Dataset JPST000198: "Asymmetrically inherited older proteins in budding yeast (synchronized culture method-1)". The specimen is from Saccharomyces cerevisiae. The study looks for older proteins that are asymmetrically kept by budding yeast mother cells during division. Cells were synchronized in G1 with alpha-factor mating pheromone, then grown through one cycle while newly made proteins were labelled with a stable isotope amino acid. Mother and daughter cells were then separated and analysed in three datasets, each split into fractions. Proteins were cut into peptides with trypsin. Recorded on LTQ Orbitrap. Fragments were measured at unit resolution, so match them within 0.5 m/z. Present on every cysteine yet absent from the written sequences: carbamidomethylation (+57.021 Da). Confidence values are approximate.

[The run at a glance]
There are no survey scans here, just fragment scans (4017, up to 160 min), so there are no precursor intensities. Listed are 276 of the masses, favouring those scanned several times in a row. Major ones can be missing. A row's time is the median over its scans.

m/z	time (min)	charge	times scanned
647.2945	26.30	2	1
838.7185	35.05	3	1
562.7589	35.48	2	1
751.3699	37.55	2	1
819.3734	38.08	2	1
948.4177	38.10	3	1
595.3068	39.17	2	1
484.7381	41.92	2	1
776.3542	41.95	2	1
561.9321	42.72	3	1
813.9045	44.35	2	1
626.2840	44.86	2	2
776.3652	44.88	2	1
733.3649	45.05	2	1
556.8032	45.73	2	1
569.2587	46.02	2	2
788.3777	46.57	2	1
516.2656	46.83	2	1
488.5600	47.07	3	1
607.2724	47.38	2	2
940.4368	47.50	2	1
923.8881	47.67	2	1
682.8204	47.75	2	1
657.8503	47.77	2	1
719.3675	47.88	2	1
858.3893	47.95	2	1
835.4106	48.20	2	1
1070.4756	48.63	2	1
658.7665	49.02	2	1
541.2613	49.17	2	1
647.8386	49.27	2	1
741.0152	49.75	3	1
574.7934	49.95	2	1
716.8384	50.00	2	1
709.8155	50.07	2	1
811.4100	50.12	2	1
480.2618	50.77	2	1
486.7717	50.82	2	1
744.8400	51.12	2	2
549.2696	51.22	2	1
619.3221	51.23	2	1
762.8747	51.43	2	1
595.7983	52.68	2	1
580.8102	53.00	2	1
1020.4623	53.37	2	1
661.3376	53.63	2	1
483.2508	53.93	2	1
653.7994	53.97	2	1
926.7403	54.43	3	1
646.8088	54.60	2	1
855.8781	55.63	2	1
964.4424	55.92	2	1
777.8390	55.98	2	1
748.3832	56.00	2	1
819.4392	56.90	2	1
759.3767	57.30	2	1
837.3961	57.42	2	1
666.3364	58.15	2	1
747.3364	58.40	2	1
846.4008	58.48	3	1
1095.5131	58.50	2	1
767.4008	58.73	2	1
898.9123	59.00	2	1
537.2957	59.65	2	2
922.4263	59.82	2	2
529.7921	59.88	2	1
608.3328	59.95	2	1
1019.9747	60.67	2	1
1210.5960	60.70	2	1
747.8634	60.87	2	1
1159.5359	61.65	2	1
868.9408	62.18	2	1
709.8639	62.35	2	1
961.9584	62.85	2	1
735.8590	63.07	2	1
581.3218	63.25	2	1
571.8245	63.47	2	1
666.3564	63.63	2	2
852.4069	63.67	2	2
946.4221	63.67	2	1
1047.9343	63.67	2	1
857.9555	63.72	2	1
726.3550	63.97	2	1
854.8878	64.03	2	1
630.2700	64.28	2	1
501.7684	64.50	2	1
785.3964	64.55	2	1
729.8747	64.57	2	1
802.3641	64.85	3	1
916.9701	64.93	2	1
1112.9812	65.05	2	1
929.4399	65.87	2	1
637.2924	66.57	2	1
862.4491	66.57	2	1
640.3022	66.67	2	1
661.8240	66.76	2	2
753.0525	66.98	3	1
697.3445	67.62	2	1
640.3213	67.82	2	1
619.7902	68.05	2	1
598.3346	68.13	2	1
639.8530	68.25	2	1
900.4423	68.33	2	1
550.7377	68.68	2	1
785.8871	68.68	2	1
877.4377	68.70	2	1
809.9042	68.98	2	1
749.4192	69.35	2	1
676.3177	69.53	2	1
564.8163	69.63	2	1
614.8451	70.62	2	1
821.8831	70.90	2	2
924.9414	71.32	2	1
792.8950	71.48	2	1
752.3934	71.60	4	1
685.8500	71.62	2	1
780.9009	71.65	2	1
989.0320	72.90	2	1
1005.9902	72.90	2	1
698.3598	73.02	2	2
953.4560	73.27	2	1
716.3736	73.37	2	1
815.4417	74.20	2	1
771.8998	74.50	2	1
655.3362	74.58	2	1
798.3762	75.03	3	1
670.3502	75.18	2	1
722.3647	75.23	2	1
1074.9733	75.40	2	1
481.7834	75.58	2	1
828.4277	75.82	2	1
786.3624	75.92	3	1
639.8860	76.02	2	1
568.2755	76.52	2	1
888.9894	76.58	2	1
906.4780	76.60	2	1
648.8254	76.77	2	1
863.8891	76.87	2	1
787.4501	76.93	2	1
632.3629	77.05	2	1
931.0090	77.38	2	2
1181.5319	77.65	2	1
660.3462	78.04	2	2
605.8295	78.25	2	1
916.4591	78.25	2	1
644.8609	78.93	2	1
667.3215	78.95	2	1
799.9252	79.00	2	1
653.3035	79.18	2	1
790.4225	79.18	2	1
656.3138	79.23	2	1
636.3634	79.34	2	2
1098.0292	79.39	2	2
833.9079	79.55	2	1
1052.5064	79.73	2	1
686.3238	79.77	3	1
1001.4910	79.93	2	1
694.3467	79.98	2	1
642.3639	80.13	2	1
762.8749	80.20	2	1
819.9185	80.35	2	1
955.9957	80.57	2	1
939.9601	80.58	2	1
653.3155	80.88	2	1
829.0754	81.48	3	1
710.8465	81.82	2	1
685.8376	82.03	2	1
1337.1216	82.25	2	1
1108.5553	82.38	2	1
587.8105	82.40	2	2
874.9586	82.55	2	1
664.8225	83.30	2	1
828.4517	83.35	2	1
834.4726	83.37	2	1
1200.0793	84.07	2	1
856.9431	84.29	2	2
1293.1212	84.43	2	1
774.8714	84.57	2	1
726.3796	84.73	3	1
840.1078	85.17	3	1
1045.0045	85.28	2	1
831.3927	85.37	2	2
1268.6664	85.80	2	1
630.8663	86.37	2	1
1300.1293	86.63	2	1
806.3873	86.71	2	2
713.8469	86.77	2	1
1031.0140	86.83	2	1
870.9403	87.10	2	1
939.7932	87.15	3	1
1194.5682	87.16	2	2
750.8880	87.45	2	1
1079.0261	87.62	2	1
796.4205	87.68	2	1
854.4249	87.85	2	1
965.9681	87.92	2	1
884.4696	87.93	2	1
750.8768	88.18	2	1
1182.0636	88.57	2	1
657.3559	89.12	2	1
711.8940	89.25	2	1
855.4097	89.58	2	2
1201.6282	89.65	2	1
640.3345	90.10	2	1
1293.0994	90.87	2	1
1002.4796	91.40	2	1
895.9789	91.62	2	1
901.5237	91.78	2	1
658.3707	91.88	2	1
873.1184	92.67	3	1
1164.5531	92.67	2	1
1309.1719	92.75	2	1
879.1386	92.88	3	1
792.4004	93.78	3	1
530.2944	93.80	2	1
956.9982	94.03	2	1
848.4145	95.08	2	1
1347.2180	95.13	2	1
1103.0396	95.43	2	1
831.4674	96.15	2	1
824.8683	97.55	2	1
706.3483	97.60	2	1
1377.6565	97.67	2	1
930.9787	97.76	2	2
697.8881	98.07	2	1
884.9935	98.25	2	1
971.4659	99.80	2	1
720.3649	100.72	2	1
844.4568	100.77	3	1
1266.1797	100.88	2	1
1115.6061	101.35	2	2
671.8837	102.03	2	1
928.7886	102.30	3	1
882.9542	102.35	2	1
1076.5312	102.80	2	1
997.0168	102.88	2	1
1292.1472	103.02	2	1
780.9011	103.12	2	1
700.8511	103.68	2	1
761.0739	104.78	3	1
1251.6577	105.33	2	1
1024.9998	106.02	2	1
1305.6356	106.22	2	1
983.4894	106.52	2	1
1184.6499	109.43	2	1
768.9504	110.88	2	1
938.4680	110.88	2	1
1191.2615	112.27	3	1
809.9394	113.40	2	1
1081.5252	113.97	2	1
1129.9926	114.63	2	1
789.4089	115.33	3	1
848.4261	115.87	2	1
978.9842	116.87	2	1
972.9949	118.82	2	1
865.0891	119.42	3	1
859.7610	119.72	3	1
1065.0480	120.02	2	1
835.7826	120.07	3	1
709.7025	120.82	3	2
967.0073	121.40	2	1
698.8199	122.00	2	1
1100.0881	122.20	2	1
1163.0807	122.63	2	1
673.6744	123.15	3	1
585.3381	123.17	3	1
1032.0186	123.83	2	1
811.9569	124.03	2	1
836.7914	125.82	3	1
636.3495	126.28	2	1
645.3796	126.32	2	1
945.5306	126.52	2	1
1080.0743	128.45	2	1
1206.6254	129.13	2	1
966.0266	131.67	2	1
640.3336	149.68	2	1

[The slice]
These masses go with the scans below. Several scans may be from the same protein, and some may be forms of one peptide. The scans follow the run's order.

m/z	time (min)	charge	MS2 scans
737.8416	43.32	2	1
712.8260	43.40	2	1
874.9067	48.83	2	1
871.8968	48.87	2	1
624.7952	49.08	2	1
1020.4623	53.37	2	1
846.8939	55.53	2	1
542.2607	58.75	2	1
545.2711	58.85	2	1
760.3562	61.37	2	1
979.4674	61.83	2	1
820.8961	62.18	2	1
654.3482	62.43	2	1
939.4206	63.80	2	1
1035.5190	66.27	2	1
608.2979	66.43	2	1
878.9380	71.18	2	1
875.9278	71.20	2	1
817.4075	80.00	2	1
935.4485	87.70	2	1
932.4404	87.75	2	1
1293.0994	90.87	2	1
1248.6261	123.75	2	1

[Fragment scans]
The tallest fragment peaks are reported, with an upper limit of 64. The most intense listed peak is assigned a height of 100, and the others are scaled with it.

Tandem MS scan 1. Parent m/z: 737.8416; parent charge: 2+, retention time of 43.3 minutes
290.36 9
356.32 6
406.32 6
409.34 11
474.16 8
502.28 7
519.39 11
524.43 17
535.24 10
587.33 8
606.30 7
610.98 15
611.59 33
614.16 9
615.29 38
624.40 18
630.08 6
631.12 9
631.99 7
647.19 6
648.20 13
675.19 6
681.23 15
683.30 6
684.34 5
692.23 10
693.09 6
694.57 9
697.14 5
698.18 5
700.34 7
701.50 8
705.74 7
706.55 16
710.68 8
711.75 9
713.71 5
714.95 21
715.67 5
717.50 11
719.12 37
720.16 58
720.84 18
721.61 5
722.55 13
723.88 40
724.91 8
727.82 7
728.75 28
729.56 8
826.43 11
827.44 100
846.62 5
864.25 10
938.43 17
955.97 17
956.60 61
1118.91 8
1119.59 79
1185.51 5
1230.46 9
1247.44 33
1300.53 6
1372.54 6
Interpreted peaks:
mz,ion
409.34,y(3)
524.43,y(4)
611.59,y(5)
827.44,y(7)
956.60,y(8)
1119.59,y(9)
1247.44,y(10)
624.40,y(10)²⁺
356.32,b(3)
519.39,b(4)
648.20,b(5)
864.25,b(7)
938.43,y(8)-H2O
502.28,b(4)-NH3
717.50,b(6)-H2O
846.62,b(7)-H2O
728.75,precursor-H2O²⁺
Top candidate: INQYESESDLDR[Label:13C(6)]
Confidence in the match: secure

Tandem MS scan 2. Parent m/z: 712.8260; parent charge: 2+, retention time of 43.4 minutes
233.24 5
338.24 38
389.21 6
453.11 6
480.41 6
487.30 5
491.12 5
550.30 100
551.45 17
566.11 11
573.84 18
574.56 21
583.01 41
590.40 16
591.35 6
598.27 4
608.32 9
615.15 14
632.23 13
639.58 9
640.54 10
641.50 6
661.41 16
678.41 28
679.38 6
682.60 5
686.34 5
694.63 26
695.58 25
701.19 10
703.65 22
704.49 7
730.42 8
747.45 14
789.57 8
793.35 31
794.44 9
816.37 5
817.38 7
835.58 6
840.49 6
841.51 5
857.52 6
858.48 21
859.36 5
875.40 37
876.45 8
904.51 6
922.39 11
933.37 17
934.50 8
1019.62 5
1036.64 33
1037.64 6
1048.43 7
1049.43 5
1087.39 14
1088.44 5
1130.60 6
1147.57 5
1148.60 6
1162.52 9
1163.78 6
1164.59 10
Interpreted peaks:
mz,ion
338.24,y(2)
453.11,y(3)
550.30,y(4)
678.41,y(5)
793.35,y(6)
922.39,y(7)
1036.64,y(8)
1164.59,y(9)
583.01,y(9)²⁺
639.58,y(10)²⁺
389.21,b(3)
632.23,b(5)
747.45,b(6)
875.40,b(7)
1087.39,b(9)
661.41,y(5)-NH3
904.51,y(7)-H2O
1147.57,y(9)-NH3
573.84,y(9)-H2O²⁺
615.15,b(5)-NH3
730.42,b(6)-NH3
857.52,b(7)-H2O
858.48,b(7)-NH3
233.24,a(2)
703.65,precursor-H2O²⁺
551.45,y(4) isotope
679.38,y(5) isotope
794.44,y(6) isotope
859.36,b(7)-NH3 isotope
876.45,b(7) isotope
1037.64,y(8) isotope
1088.44,b(9) isotope
Top candidate: FIQNEDQPDYR
Confidence in the match: secure

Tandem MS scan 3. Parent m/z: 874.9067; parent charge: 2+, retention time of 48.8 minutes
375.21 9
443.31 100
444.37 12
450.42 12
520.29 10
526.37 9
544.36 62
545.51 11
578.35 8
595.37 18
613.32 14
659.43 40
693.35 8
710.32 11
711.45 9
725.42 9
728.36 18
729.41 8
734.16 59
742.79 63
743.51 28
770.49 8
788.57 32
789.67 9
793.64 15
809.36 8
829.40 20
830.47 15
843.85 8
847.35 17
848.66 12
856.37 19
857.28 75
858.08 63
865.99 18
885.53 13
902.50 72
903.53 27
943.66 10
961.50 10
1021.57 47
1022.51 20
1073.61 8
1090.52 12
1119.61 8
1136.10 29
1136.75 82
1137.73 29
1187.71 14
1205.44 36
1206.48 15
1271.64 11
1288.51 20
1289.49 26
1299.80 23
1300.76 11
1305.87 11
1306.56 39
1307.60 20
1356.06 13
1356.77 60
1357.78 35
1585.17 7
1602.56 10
Interpreted peaks:
mz,ion
1021.57,y(9)
1136.75,y(10)
1299.80,y(11)
1356.77,y(12)
742.79,y(13)²⁺
793.64,y(14)²⁺
450.42,b(4)
613.32,b(5)
728.36,b(6)
1119.61,y(10)-NH3
375.21,b(3)-H2O
595.37,b(5)-H2O
710.32,b(6)-H2O
865.99,precursor-H2O²⁺
729.41,b(6) isotope
1022.51,y(9) isotope
1137.73,y(10) isotope
1357.78,y(12) isotope
Top candidate: YTQGYDLNEDTPQAK[Label:13C(6)]
Confidence in the match: secure

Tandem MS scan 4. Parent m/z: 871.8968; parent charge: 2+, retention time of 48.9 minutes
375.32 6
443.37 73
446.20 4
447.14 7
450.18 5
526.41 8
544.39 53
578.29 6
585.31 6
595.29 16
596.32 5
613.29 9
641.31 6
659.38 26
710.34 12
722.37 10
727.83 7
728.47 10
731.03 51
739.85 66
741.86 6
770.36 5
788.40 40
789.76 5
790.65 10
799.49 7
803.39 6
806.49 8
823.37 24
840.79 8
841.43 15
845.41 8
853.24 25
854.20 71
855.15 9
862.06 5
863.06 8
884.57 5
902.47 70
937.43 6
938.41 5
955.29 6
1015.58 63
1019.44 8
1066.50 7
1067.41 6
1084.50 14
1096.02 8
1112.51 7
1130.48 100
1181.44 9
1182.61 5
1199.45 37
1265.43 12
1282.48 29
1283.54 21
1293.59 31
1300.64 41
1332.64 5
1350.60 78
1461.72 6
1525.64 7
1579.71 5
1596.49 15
Relative to scan 3, this peptide measures about 6.02 Da lighter. The peaks in common include that scan's b(4), b(5) and b(6). Shifted by that mass, divided by the ion's charge: that scan's y(9) to 1015.58, y(10) to 1130.48, y(11) to 1293.59, y(12) to 1350.60, y(13)²⁺ to 739.85.
Interpreted peaks:
mz,ion
443.37,y(4)
544.39,y(5)
659.38,y(6)
788.40,y(7)
902.47,y(8)
1015.58,y(9)
1130.48,y(10)
1293.59,y(11)
1350.60,y(12)
739.85,y(13)²⁺
790.65,y(14)²⁺
450.18,b(4)
613.29,b(5)
728.47,b(6)
841.43,b(7)
1084.50,b(9)
1199.45,b(10)
1300.64,b(11)
1525.64,b(13)
526.41,y(5)-H2O
641.31,y(6)-H2O
770.36,y(7)-H2O
884.57,y(8)-H2O
1112.51,y(10)-H2O
1332.64,y(12)-H2O
1461.72,y(13)-NH3
731.03,y(13)-H2O²⁺
375.32,b(3)-H2O
595.29,b(5)-H2O
710.34,b(6)-H2O
823.37,b(7)-H2O
937.43,b(8)-H2O
1066.50,b(9)-H2O
1181.44,b(10)-H2O
1282.48,b(11)-H2O
585.31,a(5)
863.06,precursor-H2O²⁺
Top candidate: YTQGYDLNEDTPQAK
Confidence in the match: secure

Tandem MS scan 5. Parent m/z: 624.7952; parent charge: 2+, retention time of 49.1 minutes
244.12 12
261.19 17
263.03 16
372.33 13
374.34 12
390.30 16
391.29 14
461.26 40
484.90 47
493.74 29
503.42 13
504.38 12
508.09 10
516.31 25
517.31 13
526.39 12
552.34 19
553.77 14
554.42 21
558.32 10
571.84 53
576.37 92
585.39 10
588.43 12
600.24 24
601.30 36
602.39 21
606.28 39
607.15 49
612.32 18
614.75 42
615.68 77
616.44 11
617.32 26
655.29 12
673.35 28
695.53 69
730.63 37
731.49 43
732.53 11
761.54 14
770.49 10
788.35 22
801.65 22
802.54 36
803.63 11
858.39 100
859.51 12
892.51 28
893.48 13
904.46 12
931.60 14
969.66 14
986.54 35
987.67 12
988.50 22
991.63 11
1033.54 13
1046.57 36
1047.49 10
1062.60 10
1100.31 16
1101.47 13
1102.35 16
Interpreted peaks:
mz,ion
695.53,y(6)
858.39,y(7)
986.54,y(8)
493.74,y(8)²⁺
263.03,b(2)
554.42,b(4)
526.39,a(4)
615.68,precursor-H2O²⁺
859.51,y(7) isotope
987.67,y(8) isotope
Top candidate: FDQYLDAENK[Label:13C(6)]
Confidence in the match: outside chance

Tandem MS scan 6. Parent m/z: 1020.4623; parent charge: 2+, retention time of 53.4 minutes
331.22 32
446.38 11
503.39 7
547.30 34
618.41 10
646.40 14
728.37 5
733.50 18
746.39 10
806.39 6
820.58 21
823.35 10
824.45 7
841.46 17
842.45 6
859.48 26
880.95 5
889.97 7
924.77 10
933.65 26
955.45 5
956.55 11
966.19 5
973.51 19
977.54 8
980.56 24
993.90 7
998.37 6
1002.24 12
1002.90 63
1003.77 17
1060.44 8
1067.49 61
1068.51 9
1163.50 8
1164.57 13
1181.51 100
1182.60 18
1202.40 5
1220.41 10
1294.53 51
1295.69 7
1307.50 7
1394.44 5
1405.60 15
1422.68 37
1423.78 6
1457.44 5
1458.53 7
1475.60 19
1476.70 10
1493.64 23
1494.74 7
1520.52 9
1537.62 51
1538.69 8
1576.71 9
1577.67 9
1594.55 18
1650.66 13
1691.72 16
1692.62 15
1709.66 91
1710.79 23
Interpreted peaks:
mz,ion
331.22,y(3)
446.38,y(4)
547.30,y(5)
646.40,y(6)
733.50,y(7)
820.58,y(8)
980.56,y(9)
1067.49,y(10)
1181.51,y(11)
1294.53,y(12)
1422.68,y(13)
1537.62,y(14)
1650.66,y(15)
889.97,y(16)²⁺
933.65,y(17)²⁺
503.39,b(5)
618.41,b(6)
746.39,b(7)
859.48,b(8)
973.51,b(9)
1060.44,b(10)
1220.41,b(11)
1307.50,b(12)
1493.64,b(14)
1709.66,b(16)
1163.50,y(11)-H2O
1164.57,y(11)-NH3
1405.60,y(13)-NH3
880.95,y(16)-H2O²⁺
728.37,b(7)-H2O
841.46,b(8)-H2O
955.45,b(9)-H2O
956.55,b(9)-NH3
1202.40,b(11)-H2O
1475.60,b(14)-H2O
1576.71,b(15)-H2O
1691.72,b(16)-H2O
1068.51,y(10) isotope
1182.60,y(11) isotope
1295.69,y(12) isotope
1423.78,y(13) isotope
1476.70,b(14)-H2O isotope
1494.74,b(14) isotope
1538.69,y(14) isotope
1692.62,b(16)-H2O isotope
1710.79,b(16) isotope
Top candidate: SSSQLDQLNSCSSVTDPSK
Confidence in the match: secure

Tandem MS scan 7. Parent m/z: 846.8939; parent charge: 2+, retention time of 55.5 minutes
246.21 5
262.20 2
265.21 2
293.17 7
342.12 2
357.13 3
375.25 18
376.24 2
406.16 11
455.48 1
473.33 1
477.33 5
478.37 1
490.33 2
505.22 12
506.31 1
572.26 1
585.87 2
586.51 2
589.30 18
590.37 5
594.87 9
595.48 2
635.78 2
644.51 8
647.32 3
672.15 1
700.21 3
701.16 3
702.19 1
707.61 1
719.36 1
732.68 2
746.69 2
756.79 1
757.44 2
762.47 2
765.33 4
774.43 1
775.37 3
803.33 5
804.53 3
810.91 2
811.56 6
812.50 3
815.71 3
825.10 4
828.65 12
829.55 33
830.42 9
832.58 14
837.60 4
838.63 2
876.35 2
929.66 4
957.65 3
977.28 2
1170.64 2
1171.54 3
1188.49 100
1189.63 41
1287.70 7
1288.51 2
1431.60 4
Interpreted peaks:
mz,ion
647.32,y(6)
876.35,y(8)
1188.49,y(11)
594.87,y(11)²⁺
1287.70,y(12)
644.51,y(12)²⁺
765.33,y(14)²⁺
293.17,b(2)
406.16,b(3)
505.22,b(4)
1431.60,b(13)
1171.54,y(11)-NH3
265.21,a(2)
477.33,a(4)
506.31,b(4) isotope
1189.63,y(11) isotope
1288.51,y(12) isotope
Top candidate: YEIVPNTNDVNGDSR
Confidence in the match: secure

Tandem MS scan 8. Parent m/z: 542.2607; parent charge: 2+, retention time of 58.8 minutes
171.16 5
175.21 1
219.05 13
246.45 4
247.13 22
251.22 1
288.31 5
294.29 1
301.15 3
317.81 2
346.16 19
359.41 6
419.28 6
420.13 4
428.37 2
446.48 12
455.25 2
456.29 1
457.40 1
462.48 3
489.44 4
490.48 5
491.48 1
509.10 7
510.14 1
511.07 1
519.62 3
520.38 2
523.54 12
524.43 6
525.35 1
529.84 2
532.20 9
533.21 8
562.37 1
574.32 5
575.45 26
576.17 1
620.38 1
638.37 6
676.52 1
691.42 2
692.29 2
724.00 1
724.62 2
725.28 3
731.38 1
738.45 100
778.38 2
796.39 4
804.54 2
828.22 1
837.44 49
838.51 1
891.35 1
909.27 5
Interpreted peaks:
mz,ion
288.31,y(2)
359.41,y(3)
446.48,y(4)
575.45,y(5)
738.45,y(6)
837.44,y(7)
419.28,y(7)²⁺
247.13,b(2)
346.16,b(3)
509.10,b(4)
638.37,b(5)
725.28,b(6)
796.39,b(7)
778.38,b(7)-H2O
219.05,a(2)
510.14,b(4) isotope
838.51,y(7) isotope
Top candidate: DMVYESALR
Confidence in the match: secure

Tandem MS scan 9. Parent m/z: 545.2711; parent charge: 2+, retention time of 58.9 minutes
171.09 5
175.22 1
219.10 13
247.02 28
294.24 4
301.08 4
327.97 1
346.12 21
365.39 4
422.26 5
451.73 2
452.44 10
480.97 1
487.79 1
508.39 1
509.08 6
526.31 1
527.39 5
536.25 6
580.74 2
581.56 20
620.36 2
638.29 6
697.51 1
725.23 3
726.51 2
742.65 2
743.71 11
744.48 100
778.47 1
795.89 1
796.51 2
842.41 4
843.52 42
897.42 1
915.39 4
Compared with scan 8, this peptide measures about 6.02 Da heavier. The peaks in common include that scan's b(2), b(3), b(4), b(5), b(6) and b(7). Shifted by that mass: that scan's y(2) to 294.24, y(3) to 365.39, y(4) to 452.44, y(5) to 581.56, y(6) to 744.48.
Interpreted peaks:
mz,ion
294.24,y(2)
365.39,y(3)
452.44,y(4)
581.56,y(5)
744.48,y(6)
843.52,y(7)
422.26,y(7)²⁺
247.02,b(2)
346.12,b(3)
509.08,b(4)
638.29,b(5)
725.23,b(6)
796.51,b(7)
219.10,a(2)
536.25,precursor-H2O²⁺
Top candidate: DMVYESALR[Label:13C(6)]
Confidence in the match: secure

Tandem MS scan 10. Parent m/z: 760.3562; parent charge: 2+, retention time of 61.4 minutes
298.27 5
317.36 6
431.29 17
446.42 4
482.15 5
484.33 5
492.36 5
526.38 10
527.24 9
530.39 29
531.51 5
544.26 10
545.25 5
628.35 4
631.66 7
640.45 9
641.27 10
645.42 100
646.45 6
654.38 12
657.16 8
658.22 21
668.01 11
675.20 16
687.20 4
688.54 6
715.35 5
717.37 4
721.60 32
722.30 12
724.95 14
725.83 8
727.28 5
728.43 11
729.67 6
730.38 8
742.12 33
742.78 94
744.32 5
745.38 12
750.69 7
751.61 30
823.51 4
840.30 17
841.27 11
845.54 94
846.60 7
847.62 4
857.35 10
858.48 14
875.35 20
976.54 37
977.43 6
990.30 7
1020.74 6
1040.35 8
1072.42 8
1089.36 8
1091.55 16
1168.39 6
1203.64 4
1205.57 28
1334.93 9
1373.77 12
Interpreted peaks:
mz,ion
317.36,y(3)
431.29,y(4)
530.39,y(5)
645.42,y(6)
845.54,y(8)
976.54,y(9)
1091.55,y(10)
1205.57,y(11)
668.01,y(12)²⁺
724.95,y(13)²⁺
544.26,b(5)
675.20,b(6)
875.35,b(8)
990.30,b(9)
1089.36,b(10)
1203.64,b(11)
1373.77,b(13)
628.35,y(6)-NH3
298.27,b(3)-NH3
657.16,b(6)-H2O
658.22,b(6)-NH3
744.32,b(7)-H2O
857.35,b(8)-H2O
1072.42,b(10)-NH3
751.61,precursor-H2O²⁺
531.51,y(5) isotope
646.45,y(6) isotope
846.60,y(8) isotope
977.43,y(9) isotope
Top candidate: ANENDMSIDVNGIK
Confidence in the match: secure

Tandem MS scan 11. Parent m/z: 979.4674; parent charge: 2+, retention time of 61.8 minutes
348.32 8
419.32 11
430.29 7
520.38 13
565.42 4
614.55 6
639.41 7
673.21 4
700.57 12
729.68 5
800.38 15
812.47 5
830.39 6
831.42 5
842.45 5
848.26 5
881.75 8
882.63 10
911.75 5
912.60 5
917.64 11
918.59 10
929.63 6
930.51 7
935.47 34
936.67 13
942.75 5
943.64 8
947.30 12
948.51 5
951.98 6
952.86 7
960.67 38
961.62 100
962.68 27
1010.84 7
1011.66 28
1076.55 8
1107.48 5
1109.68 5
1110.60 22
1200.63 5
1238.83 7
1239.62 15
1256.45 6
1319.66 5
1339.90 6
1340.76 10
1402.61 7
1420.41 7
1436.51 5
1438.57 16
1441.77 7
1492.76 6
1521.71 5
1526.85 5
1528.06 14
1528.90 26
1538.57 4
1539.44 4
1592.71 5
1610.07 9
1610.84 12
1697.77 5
Interpreted peaks:
mz,ion
639.41,y(6)
882.63,y(8)
1011.66,y(9)
1110.60,y(10)
1239.62,y(11)
1340.76,y(12)
1441.77,y(13)
1528.90,y(14)
935.47,y(17)²⁺
430.29,b(4)
848.26,b(8)
947.30,b(9)
1076.55,b(10)
1319.66,b(12)
1610.84,y(15)-NH3
830.39,b(8)-H2O
929.63,b(9)-H2O
930.51,b(9)-NH3
Top candidate: SENVSTTEVEDQLTASNK[Label:13C(6)]
Confidence in the match: secure

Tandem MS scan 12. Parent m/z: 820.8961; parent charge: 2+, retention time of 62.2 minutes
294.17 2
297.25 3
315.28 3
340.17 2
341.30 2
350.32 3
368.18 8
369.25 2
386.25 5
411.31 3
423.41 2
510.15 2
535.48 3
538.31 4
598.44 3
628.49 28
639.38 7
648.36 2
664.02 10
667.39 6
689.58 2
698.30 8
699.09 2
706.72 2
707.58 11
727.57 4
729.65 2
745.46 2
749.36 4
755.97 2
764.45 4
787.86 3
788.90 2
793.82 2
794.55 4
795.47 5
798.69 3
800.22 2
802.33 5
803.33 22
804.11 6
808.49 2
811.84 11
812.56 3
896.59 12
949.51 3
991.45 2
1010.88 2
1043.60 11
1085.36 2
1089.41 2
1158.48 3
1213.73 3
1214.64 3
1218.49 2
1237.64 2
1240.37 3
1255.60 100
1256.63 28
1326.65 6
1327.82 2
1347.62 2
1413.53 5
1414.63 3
Interpreted peaks:
mz,ion
294.17,y(2)
423.41,y(3)
538.31,y(4)
667.39,y(5)
795.47,y(6)
896.59,y(7)
1043.60,y(8)
1158.48,y(9)
1255.60,y(10)
628.49,y(10)²⁺
1326.65,y(11)
664.02,y(11)²⁺
707.58,y(12)²⁺
764.45,y(13)²⁺
315.28,b(3)
386.25,b(4)
598.44,b(6)
745.46,b(7)
1218.49,b(11)
1347.62,b(12)
1237.64,y(10)-H2O
698.30,y(12)-H2O²⁺
297.25,b(3)-H2O
368.18,b(4)-H2O
811.84,precursor-H2O²⁺
1256.63,y(10) isotope
1327.82,y(11) isotope
Top candidate: INSAPDFTQEDELR[Label:13C(6)]
Confidence in the match: secure

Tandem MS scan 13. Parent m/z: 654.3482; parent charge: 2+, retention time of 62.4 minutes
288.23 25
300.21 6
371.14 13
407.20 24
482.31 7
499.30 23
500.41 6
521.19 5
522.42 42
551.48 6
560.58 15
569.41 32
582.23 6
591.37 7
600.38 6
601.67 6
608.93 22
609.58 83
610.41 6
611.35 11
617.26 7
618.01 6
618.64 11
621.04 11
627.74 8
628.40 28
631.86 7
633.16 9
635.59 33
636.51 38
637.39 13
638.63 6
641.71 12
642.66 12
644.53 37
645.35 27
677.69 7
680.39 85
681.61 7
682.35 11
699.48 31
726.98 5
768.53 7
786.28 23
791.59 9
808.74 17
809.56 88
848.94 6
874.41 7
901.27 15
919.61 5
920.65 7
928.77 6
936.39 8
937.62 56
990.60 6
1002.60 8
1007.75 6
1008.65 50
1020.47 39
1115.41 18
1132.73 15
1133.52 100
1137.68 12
Interpreted peaks:
mz,ion
407.20,y(3)
522.42,y(4)
609.58,y(5)
680.39,y(6)
809.56,y(7)
937.62,y(8)
1008.65,y(9)
1137.68,y(10)
569.41,y(10)²⁺
300.21,b(3)
371.14,b(4)
499.30,b(5)
628.40,b(6)
699.48,b(7)
786.28,b(8)
901.27,b(9)
591.37,y(5)-H2O
791.59,y(7)-H2O
919.61,y(8)-H2O
920.65,y(8)-NH3
990.60,y(9)-H2O
560.58,y(10)-H2O²⁺
482.31,b(5)-NH3
611.35,b(6)-NH3
682.35,b(7)-NH3
768.53,b(8)-H2O
600.38,a(6)
500.41,b(5) isotope
Top candidate: GIEAQEASDLIR[Label:13C(6)]
Confidence in the match: secure

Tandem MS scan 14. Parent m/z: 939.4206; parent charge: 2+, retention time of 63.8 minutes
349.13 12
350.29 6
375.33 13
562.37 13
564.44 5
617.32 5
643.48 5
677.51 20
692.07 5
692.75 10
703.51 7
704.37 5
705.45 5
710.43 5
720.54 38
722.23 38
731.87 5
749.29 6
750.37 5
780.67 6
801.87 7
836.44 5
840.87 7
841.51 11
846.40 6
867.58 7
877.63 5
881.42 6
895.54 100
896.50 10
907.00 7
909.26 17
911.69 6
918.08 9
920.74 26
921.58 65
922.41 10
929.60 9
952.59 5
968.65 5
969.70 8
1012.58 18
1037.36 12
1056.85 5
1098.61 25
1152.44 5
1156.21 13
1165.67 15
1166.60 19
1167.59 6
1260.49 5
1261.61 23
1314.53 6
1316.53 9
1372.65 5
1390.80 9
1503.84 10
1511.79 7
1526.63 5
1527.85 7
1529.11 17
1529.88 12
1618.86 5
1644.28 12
Interpreted peaks:
mz,ion
841.51,y(7)
969.70,y(8)
1098.61,y(9)
1261.61,y(10)
1390.80,y(11)
1503.84,y(12)
1618.86,y(13)
375.33,b(3)
617.32,b(5)
909.26,b(7)
1037.36,b(8)
710.43,y(6)-H2O
952.59,y(8)-NH3
1372.65,y(11)-H2O
Top candidate: VCDIEYEQLCNVDSK[Label:13C(6)]
Confidence in the match: secure

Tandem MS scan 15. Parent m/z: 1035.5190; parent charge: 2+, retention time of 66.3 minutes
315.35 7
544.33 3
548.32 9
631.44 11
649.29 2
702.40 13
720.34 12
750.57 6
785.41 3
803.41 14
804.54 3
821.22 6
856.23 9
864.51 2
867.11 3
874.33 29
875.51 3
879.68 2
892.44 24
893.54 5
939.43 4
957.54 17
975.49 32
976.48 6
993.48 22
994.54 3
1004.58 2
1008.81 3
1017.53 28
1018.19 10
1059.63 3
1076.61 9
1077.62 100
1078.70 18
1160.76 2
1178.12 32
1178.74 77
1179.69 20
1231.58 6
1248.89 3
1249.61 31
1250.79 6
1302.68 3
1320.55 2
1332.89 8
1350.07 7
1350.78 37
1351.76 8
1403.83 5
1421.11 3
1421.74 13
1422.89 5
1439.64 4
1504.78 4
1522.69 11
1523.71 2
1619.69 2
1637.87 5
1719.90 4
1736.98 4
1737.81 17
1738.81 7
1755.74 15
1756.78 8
Interpreted peaks: no ion series assigned
Top candidate: none found

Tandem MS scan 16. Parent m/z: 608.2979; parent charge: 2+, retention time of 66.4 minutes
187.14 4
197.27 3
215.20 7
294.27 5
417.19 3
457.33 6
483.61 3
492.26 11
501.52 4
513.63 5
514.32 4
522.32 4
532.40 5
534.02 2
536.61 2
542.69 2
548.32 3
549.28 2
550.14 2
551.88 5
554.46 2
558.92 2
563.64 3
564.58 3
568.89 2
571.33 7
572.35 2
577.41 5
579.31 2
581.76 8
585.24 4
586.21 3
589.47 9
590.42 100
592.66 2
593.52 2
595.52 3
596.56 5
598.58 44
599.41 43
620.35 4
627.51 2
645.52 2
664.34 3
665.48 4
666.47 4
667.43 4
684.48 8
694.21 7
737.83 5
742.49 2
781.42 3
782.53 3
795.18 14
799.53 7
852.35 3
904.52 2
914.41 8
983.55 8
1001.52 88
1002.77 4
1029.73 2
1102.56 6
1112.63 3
Interpreted peaks:
mz,ion
294.27,y(2)
457.33,y(3)
571.33,y(4)
684.48,y(5)
799.53,y(6)
914.41,y(7)
1001.52,y(8)
1102.56,y(9)
215.20,b(2)
417.19,b(4)
532.40,b(5)
645.52,b(6)
554.46,y(4)-NH3
667.43,y(5)-NH3
781.42,y(6)-H2O
983.55,y(8)-H2O
492.26,y(8)-H2O²⁺
197.27,b(2)-H2O
514.32,b(5)-H2O
904.52,b(8)-H2O
187.14,a(2)
572.35,y(4) isotope
Top candidate: LTSDDLNYFK
Confidence in the match: secure

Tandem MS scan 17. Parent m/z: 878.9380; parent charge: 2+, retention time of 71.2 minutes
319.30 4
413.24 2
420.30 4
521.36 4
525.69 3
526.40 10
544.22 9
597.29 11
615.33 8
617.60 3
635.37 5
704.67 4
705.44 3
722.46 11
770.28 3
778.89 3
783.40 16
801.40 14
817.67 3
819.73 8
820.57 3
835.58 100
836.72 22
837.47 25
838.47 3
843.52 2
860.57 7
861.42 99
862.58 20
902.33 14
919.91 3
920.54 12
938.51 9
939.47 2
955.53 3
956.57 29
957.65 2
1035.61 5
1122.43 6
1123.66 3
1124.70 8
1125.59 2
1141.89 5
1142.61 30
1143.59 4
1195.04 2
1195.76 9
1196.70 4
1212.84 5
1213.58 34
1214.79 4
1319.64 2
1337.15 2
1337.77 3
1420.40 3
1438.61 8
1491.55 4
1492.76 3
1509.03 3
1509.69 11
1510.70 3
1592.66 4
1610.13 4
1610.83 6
Interpreted peaks:
mz,ion
956.57,y(9)
1142.61,y(10)
1213.58,y(11)
778.89,y(14)²⁺
544.22,b(5)
615.33,b(6)
801.40,b(7)
938.51,y(9)-H2O
1124.70,y(10)-H2O
526.40,b(5)-H2O
597.29,b(6)-H2O
783.40,b(7)-H2O
957.65,y(9) isotope
1143.59,y(10) isotope
Top candidate: AEETIAWLDSNTTATK[Label:13C(6)]
Confidence in the match: probable

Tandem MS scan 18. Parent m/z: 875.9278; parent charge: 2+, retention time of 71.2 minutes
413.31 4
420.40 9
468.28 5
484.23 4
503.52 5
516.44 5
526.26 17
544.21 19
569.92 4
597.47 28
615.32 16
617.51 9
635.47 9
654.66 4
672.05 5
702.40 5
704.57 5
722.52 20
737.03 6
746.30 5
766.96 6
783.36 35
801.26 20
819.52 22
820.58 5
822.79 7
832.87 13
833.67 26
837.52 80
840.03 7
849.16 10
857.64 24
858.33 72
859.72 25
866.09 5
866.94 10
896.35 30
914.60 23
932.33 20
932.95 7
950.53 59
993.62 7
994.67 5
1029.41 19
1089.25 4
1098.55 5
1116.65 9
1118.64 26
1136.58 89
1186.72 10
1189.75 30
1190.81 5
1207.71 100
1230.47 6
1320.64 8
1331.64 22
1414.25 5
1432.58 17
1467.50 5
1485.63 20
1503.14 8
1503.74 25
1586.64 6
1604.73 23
Against scan 17, the neutral mass is about 6.02 Da lighter. The peaks in common include that scan's b(5), b(6) and b(7). Moved by the same mass: that scan's y(9) to 950.53, y(10) to 1136.58, y(11) to 1207.71.
Interpreted peaks:
mz,ion
420.40,y(4)
635.47,y(6)
722.52,y(7)
837.52,y(8)
950.53,y(9)
1136.58,y(10)
1207.71,y(11)
1320.64,y(12)
544.21,b(5)
615.32,b(6)
801.26,b(7)
914.60,b(8)
1029.41,b(9)
1116.65,b(10)
1230.47,b(11)
1331.64,b(12)
1432.58,b(13)
1503.74,b(14)
1604.73,b(15)
704.57,y(7)-H2O
1118.64,y(10)-H2O
702.40,y(13)-H2O²⁺
766.96,y(14)-H2O²⁺
413.31,b(4)-H2O
526.26,b(5)-H2O
597.47,b(6)-H2O
783.36,b(7)-H2O
896.35,b(8)-H2O
1098.55,b(10)-H2O
1485.63,b(14)-H2O
1586.64,b(15)-H2O
516.44,a(5)
866.94,precursor-H2O²⁺
Top candidate: AEETIAWLDSNTTATK
Confidence in the match: secure

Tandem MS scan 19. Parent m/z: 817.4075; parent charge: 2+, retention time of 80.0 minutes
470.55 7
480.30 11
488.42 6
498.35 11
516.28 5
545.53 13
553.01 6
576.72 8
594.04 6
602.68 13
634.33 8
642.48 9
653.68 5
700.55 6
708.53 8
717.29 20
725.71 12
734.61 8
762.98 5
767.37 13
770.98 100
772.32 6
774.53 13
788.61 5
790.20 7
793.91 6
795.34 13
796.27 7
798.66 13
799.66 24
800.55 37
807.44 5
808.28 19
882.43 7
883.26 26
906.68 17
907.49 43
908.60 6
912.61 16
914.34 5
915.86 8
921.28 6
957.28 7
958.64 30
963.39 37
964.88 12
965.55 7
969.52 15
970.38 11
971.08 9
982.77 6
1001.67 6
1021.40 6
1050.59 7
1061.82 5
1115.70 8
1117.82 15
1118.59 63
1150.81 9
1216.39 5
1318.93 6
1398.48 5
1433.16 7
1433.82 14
Interpreted peaks:
mz,ion
708.53,y(6)
958.64,y(8)
1118.59,y(9)
1318.93,y(11)
1433.82,y(12)
516.28,b(5)
498.35,b(5)-H2O
488.42,a(5)
808.28,precursor-H2O²⁺
Top candidate: TVDSICSYEEILAK[Label:13C(6)]
Confidence in the match: secure

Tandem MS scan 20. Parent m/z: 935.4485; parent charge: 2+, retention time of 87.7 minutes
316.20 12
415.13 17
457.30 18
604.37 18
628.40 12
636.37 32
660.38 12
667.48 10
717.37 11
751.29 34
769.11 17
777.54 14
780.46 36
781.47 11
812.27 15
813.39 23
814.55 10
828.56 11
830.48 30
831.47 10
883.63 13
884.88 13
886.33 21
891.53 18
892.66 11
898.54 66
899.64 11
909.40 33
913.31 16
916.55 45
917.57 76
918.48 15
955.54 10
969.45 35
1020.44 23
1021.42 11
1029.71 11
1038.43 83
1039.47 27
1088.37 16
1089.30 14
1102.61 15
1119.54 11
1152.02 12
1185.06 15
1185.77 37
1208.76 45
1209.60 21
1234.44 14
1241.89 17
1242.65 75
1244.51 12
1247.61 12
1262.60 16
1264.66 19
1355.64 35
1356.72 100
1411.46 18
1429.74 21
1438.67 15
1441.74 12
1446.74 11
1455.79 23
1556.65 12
Interpreted peaks:
mz,ion
1088.37,y(9)
1185.77,y(10)
1242.65,y(11)
1356.72,y(12)
1455.79,y(13)
316.20,b(2)
415.13,b(3)
628.40,b(5)
1446.74,b(13)
1438.67,y(13)-NH3
667.48,b(6)-H2O
1429.74,b(13)-NH3
1089.30,y(9) isotope
Top candidate: WEVVNGPLAFDSMENR[Label:13C(6)]
Confidence in the match: favoured

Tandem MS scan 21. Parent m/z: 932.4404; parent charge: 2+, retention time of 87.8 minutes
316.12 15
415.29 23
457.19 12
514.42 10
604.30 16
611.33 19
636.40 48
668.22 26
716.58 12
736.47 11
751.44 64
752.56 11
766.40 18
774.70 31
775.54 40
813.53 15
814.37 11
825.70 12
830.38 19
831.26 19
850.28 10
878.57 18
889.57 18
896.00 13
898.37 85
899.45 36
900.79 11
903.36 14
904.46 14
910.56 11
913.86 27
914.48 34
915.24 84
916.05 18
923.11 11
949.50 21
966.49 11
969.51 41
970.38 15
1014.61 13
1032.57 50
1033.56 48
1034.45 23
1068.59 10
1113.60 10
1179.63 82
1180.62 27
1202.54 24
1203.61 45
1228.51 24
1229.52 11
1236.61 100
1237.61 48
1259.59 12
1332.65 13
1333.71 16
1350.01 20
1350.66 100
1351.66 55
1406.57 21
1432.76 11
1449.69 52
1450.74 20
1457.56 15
Interpreted peaks:
mz,ion
636.40,y(5)
751.44,y(6)
898.37,y(7)
969.51,y(8)
1179.63,y(10)
1236.61,y(11)
1350.66,y(12)
1449.69,y(13)
316.12,b(2)
415.29,b(3)
514.42,b(4)
966.49,b(9)
1113.60,b(10)
1228.51,b(11)
1332.65,y(12)-H2O
1432.76,y(13)-NH3
611.33,b(5)-NH3
878.57,b(8)-NH3
949.50,b(9)-NH3
752.56,y(6) isotope
899.45,y(7) isotope
970.38,y(8) isotope
1180.62,y(10) isotope
1229.52,b(11) isotope
1237.61,y(11) isotope
1351.66,y(12) isotope
1450.74,y(13) isotope
Top candidate: WEVVNGPLAFDSMENR
Confidence in the match: secure

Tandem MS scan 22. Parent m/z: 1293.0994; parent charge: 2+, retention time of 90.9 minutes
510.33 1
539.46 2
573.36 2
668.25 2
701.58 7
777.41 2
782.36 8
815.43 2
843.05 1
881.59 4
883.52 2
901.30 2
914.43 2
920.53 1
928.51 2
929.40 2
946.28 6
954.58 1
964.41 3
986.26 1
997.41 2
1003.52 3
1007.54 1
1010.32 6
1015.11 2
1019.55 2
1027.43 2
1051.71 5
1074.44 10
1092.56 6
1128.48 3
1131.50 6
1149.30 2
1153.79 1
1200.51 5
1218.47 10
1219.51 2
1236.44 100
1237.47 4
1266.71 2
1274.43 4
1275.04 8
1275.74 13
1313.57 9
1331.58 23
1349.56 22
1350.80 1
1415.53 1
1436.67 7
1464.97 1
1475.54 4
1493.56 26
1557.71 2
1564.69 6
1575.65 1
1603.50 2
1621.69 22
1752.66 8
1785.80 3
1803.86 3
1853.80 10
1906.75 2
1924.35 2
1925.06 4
Interpreted peaks:
mz,ion
668.25,y(5)
782.36,y(6)
881.59,y(7)
1010.32,y(8)
1236.44,y(10)
1436.67,y(12)
1493.56,y(13)
1564.69,y(14)
1621.69,y(15)
1752.66,y(16)
1853.80,y(17)
1925.06,y(18)
964.41,b(9)
1092.56,b(11)
1149.30,b(12)
1803.86,b(18)
1475.54,y(13)-H2O
946.28,b(9)-H2O
1003.52,b(10)-H2O
1074.44,b(11)-H2O
1131.50,b(12)-H2O
1785.80,b(18)-H2O
1218.47,b(13)-H2O or y(10)-H2O
1331.58,b(14)-H2O or y(11)-H2O
1349.56,y(11) or b(14)
1237.47,y(10) isotope
Top candidate: YDGIVLATMGAGSLPEEVNETCMK
Confidence in the match: secure

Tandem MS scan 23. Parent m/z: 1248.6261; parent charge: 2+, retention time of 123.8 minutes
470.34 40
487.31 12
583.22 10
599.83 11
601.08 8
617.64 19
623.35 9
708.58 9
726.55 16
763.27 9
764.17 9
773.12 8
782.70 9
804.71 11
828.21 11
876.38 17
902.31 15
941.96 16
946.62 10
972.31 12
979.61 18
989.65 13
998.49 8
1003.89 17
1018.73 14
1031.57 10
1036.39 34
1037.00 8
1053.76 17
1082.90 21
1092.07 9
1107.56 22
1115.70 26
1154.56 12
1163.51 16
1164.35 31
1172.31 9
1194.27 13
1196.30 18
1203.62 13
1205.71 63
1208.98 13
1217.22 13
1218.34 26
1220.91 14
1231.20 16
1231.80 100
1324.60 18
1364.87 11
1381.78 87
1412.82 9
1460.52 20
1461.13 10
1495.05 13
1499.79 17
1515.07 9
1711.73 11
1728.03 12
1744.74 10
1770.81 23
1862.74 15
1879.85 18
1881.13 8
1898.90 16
Interpreted peaks:
mz,ion
470.34,y(4)
617.64,y(5)
979.61,y(8)
1036.39,y(9)
1107.56,y(10)
1164.35,y(11)
1324.60,y(12)
1381.78,y(13)
1770.81,y(16)
726.55,b(7)
1115.70,b(10)
1460.52,b(14)
1879.85,b(18)
1154.56,b(11)-H2O
1499.79,b(15)-H2O
1862.74,b(18)-NH3
Top candidate: DAEPVTIFEIGCGAGNTFFPILK
Confidence in the match: secure

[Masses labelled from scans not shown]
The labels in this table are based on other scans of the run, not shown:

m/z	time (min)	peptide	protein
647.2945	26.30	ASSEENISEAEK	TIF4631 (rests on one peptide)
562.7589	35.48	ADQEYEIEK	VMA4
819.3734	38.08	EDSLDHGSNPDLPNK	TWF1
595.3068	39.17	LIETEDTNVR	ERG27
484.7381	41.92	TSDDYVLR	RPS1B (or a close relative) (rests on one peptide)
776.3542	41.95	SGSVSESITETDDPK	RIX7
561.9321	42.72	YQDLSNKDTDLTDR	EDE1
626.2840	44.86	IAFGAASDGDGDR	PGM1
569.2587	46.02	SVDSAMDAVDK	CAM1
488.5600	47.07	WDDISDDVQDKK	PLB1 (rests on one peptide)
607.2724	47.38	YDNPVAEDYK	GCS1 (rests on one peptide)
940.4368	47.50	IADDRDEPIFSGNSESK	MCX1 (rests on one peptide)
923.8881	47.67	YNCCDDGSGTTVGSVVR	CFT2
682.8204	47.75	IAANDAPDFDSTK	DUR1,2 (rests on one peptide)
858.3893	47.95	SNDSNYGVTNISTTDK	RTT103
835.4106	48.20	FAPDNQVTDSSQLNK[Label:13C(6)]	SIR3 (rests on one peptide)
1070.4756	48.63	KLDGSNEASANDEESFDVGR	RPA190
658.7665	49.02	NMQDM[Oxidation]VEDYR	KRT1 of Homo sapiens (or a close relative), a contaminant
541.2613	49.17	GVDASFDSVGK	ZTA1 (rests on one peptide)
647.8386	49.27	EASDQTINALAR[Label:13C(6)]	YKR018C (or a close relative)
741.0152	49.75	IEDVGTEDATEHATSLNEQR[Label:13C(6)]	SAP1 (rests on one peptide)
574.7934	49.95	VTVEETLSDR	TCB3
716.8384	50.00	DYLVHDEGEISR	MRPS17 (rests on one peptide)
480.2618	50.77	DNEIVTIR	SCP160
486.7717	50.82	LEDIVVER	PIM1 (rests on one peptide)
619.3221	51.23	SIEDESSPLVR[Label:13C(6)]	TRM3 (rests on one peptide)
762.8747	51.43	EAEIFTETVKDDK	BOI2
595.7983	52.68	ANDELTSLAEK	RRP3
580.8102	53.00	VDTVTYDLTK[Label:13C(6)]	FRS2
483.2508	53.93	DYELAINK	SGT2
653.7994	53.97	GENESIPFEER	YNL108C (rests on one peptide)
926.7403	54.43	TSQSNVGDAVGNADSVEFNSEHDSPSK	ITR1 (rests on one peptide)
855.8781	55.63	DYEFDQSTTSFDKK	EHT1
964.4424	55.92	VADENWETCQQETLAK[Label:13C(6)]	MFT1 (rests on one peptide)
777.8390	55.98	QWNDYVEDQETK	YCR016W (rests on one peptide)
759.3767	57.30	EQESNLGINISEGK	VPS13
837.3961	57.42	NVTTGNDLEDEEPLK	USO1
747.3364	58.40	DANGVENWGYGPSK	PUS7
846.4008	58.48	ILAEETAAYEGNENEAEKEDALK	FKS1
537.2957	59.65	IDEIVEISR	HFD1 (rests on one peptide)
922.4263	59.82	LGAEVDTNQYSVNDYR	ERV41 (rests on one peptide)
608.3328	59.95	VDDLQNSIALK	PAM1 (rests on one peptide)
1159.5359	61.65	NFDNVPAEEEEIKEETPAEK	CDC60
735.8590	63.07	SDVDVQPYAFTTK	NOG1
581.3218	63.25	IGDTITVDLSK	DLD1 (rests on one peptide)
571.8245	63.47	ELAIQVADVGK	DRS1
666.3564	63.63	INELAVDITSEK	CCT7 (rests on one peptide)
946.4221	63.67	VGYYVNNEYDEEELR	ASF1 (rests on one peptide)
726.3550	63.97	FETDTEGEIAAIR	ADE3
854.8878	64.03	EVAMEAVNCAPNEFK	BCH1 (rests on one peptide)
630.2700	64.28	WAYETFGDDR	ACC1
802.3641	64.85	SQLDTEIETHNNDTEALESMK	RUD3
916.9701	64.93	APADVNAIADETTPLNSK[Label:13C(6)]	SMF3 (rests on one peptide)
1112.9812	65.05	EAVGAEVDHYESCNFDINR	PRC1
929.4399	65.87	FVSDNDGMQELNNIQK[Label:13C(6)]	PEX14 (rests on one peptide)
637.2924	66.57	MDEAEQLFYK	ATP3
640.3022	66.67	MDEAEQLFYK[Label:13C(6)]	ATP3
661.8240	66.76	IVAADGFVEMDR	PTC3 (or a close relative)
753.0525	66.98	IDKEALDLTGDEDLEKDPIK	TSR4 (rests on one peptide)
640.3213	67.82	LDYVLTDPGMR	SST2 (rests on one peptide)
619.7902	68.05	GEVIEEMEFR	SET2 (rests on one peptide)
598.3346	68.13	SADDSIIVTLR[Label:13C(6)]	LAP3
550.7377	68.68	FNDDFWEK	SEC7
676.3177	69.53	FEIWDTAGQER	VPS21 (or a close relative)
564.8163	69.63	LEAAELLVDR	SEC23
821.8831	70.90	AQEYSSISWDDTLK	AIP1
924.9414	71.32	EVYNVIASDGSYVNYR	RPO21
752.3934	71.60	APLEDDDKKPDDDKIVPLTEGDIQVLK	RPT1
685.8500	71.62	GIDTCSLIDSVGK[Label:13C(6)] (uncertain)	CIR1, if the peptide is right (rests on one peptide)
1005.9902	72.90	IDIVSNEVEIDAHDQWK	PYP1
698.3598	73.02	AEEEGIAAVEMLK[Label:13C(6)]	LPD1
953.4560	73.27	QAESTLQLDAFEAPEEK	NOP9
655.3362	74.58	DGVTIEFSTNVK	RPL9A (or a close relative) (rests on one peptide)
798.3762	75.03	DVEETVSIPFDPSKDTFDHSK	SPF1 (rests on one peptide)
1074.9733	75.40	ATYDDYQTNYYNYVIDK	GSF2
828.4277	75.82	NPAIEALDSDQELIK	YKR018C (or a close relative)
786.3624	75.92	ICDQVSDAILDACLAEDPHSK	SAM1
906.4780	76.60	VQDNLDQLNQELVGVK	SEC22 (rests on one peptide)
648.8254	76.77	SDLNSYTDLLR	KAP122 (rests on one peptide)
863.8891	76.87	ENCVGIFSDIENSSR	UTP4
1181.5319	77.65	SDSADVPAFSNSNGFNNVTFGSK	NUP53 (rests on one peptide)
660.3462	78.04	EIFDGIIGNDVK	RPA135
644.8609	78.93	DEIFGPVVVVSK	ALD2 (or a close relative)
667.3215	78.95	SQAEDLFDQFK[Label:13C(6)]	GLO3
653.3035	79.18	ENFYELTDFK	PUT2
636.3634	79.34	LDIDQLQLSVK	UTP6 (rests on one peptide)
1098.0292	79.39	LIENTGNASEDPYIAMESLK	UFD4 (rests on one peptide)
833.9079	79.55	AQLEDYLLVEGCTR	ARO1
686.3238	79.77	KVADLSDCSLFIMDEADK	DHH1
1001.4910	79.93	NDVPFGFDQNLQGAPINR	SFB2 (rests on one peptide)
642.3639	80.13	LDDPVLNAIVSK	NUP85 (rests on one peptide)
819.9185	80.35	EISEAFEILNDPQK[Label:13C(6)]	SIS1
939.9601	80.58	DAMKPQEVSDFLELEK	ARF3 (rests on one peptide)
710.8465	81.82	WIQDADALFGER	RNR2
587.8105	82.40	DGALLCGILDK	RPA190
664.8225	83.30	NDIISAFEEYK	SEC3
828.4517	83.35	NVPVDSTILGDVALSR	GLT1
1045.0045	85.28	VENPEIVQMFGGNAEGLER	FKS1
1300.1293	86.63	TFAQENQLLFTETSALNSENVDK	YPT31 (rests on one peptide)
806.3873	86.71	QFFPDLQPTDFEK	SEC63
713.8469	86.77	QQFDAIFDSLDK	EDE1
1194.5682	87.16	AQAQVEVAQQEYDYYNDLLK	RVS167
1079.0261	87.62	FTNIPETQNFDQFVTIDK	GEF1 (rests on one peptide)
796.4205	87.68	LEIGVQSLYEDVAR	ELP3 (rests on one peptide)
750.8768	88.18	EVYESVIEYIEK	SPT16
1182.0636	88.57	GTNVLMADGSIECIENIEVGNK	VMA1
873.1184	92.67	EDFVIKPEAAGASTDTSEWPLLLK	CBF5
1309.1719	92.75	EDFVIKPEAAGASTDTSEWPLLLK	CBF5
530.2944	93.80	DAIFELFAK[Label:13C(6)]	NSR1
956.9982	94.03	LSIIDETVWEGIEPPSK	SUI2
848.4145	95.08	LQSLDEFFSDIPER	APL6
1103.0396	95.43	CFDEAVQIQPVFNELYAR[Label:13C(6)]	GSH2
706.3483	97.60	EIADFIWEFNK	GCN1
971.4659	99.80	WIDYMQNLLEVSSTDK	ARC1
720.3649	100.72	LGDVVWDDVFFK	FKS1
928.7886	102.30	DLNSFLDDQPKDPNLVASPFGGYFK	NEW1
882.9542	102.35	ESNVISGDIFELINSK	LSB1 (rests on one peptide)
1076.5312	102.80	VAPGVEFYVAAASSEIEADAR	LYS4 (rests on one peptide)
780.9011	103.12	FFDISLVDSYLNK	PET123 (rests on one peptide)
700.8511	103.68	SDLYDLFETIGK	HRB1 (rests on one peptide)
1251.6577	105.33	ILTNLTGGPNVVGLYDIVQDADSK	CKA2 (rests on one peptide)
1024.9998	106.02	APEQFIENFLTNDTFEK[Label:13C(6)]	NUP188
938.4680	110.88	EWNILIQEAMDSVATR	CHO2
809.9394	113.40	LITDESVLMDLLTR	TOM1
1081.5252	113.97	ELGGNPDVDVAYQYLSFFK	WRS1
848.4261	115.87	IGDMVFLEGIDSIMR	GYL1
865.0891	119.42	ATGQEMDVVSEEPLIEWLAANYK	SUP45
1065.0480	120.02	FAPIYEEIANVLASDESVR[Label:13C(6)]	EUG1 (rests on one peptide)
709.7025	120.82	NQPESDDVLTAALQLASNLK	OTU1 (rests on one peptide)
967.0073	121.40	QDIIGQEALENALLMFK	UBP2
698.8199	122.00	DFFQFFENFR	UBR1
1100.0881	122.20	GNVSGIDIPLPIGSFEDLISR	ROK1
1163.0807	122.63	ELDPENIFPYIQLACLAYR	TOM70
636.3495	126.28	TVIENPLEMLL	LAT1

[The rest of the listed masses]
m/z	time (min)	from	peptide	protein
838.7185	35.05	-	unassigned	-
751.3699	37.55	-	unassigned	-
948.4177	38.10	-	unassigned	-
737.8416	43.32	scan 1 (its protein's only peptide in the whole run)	INQYESESDLDR[Label:13C(6)]	FAB1 (rests on one peptide)
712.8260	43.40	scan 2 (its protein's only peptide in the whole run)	FIQNEDQPDYR	MET8 (rests on one peptide)
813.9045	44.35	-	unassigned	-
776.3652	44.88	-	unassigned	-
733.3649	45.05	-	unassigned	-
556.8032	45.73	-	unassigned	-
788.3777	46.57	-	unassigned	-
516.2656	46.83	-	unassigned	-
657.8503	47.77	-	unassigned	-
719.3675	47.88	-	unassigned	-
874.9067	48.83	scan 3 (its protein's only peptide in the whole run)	YTQGYDLNEDTPQAK[Label:13C(6)]	BMT5 (rests on one peptide)
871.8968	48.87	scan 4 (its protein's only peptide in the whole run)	YTQGYDLNEDTPQAK	BMT5 (rests on one peptide)
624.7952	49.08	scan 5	FDQYLDAENK[Label:13C(6)] (only a guess)	CDC3, if the peptide is right
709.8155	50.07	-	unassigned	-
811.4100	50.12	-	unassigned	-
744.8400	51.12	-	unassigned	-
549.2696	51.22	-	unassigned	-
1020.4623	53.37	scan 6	SSSQLDQLNSCSSVTDPSK	SCH9
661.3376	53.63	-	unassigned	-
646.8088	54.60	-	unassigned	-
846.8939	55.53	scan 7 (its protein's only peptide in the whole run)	YEIVPNTNDVNGDSR	SAF1 (rests on one peptide)
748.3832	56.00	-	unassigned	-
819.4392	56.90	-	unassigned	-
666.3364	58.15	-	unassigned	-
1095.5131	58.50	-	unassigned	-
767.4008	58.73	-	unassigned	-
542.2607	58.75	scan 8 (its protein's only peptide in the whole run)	DMVYESALR	OPI3 (rests on one peptide)
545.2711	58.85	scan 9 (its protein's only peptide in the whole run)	DMVYESALR[Label:13C(6)]	OPI3 (rests on one peptide)
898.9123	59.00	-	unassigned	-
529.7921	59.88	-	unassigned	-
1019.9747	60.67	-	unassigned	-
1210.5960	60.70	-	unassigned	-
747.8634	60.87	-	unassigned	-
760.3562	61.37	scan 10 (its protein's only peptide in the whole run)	ANENDMSIDVNGIK	SSQ1 (rests on one peptide)
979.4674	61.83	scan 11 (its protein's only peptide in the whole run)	SENVSTTEVEDQLTASNK[Label:13C(6)]	FAT1 (rests on one peptide)
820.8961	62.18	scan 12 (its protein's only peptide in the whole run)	INSAPDFTQEDELR[Label:13C(6)]	ISW2 (rests on one peptide)
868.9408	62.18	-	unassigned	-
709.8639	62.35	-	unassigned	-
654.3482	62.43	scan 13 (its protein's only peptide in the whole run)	GIEAQEASDLIR[Label:13C(6)]	PTA1 (rests on one peptide)
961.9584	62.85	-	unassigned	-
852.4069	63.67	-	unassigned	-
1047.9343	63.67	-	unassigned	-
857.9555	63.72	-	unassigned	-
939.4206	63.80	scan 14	VCDIEYEQLCNVDSK[Label:13C(6)]	ASP1
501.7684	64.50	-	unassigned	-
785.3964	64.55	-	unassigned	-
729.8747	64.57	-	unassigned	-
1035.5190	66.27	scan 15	unassigned	-
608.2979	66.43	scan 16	LTSDDLNYFK	DLD2
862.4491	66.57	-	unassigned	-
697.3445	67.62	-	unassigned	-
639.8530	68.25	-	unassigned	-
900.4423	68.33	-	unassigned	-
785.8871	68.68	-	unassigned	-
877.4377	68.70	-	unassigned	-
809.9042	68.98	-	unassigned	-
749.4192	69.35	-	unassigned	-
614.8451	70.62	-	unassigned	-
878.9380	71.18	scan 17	AEETIAWLDSNTTATK[Label:13C(6)]	SSA2
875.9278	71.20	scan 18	AEETIAWLDSNTTATK	SSA2
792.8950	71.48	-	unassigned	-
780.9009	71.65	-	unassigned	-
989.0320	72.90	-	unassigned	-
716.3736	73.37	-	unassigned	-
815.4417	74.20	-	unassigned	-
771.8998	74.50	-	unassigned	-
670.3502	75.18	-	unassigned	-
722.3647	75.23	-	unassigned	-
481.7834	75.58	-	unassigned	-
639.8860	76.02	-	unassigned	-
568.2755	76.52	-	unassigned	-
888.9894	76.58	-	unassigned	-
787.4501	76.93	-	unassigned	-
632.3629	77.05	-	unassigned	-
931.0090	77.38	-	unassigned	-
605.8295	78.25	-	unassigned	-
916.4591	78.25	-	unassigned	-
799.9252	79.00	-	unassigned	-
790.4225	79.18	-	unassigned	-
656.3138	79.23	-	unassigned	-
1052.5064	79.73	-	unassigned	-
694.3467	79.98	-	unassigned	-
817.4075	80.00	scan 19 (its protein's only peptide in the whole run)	TVDSICSYEEILAK[Label:13C(6)]	CCA1 (rests on one peptide)
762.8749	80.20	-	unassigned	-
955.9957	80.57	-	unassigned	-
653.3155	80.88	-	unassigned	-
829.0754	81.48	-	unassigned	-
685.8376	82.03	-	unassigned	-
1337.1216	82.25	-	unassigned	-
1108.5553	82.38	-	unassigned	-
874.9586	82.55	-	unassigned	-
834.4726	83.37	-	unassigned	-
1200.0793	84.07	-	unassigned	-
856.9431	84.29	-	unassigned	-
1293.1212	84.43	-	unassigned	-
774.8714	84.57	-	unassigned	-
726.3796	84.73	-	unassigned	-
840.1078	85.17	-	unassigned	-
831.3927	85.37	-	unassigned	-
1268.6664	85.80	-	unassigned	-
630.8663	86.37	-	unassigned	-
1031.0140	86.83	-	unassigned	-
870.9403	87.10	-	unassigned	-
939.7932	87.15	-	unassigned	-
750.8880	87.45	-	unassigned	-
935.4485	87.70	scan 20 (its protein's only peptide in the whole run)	WEVVNGPLAFDSMENR[Label:13C(6)] (uncertain)	DAP2, if the peptide is right (rests on one peptide)
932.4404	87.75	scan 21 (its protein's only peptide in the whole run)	WEVVNGPLAFDSMENR	DAP2 (rests on one peptide)
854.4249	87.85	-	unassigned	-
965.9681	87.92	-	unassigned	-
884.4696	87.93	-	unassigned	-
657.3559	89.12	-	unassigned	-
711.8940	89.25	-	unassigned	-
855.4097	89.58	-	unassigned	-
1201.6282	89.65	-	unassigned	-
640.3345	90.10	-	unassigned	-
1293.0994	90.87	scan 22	YDGIVLATMGAGSLPEEVNETCMK	ASP1
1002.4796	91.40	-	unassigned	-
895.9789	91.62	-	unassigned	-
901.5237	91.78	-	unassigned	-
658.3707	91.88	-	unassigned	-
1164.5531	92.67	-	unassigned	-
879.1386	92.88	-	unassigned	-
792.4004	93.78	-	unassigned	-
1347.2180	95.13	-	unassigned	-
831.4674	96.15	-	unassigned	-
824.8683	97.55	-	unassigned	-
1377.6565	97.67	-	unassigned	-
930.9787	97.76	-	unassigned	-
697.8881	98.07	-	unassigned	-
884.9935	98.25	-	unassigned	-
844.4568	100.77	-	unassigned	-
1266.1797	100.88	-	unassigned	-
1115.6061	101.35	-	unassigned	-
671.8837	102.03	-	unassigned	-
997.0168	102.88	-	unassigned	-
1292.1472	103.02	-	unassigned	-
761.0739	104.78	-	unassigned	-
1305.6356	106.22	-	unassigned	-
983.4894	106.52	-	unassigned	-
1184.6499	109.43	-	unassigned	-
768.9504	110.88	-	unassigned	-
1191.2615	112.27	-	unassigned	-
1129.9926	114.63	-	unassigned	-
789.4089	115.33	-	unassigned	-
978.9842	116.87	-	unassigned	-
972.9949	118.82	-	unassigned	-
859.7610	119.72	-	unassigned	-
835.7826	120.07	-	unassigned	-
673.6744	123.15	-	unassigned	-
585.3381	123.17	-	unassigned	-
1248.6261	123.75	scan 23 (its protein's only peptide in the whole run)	DAEPVTIFEIGCGAGNTFFPILK	ABP140 (rests on one peptide)
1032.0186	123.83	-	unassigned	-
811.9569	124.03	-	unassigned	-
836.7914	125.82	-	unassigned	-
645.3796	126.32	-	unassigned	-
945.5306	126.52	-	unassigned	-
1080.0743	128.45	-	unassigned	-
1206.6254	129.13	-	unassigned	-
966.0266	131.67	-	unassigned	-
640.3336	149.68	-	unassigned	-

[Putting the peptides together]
- Scans 14 and 22: 2 peptides of L-asparaginase 1 (ASP1, P38986). These scans cover residues 97-111 and 289-312 of its 381 residues.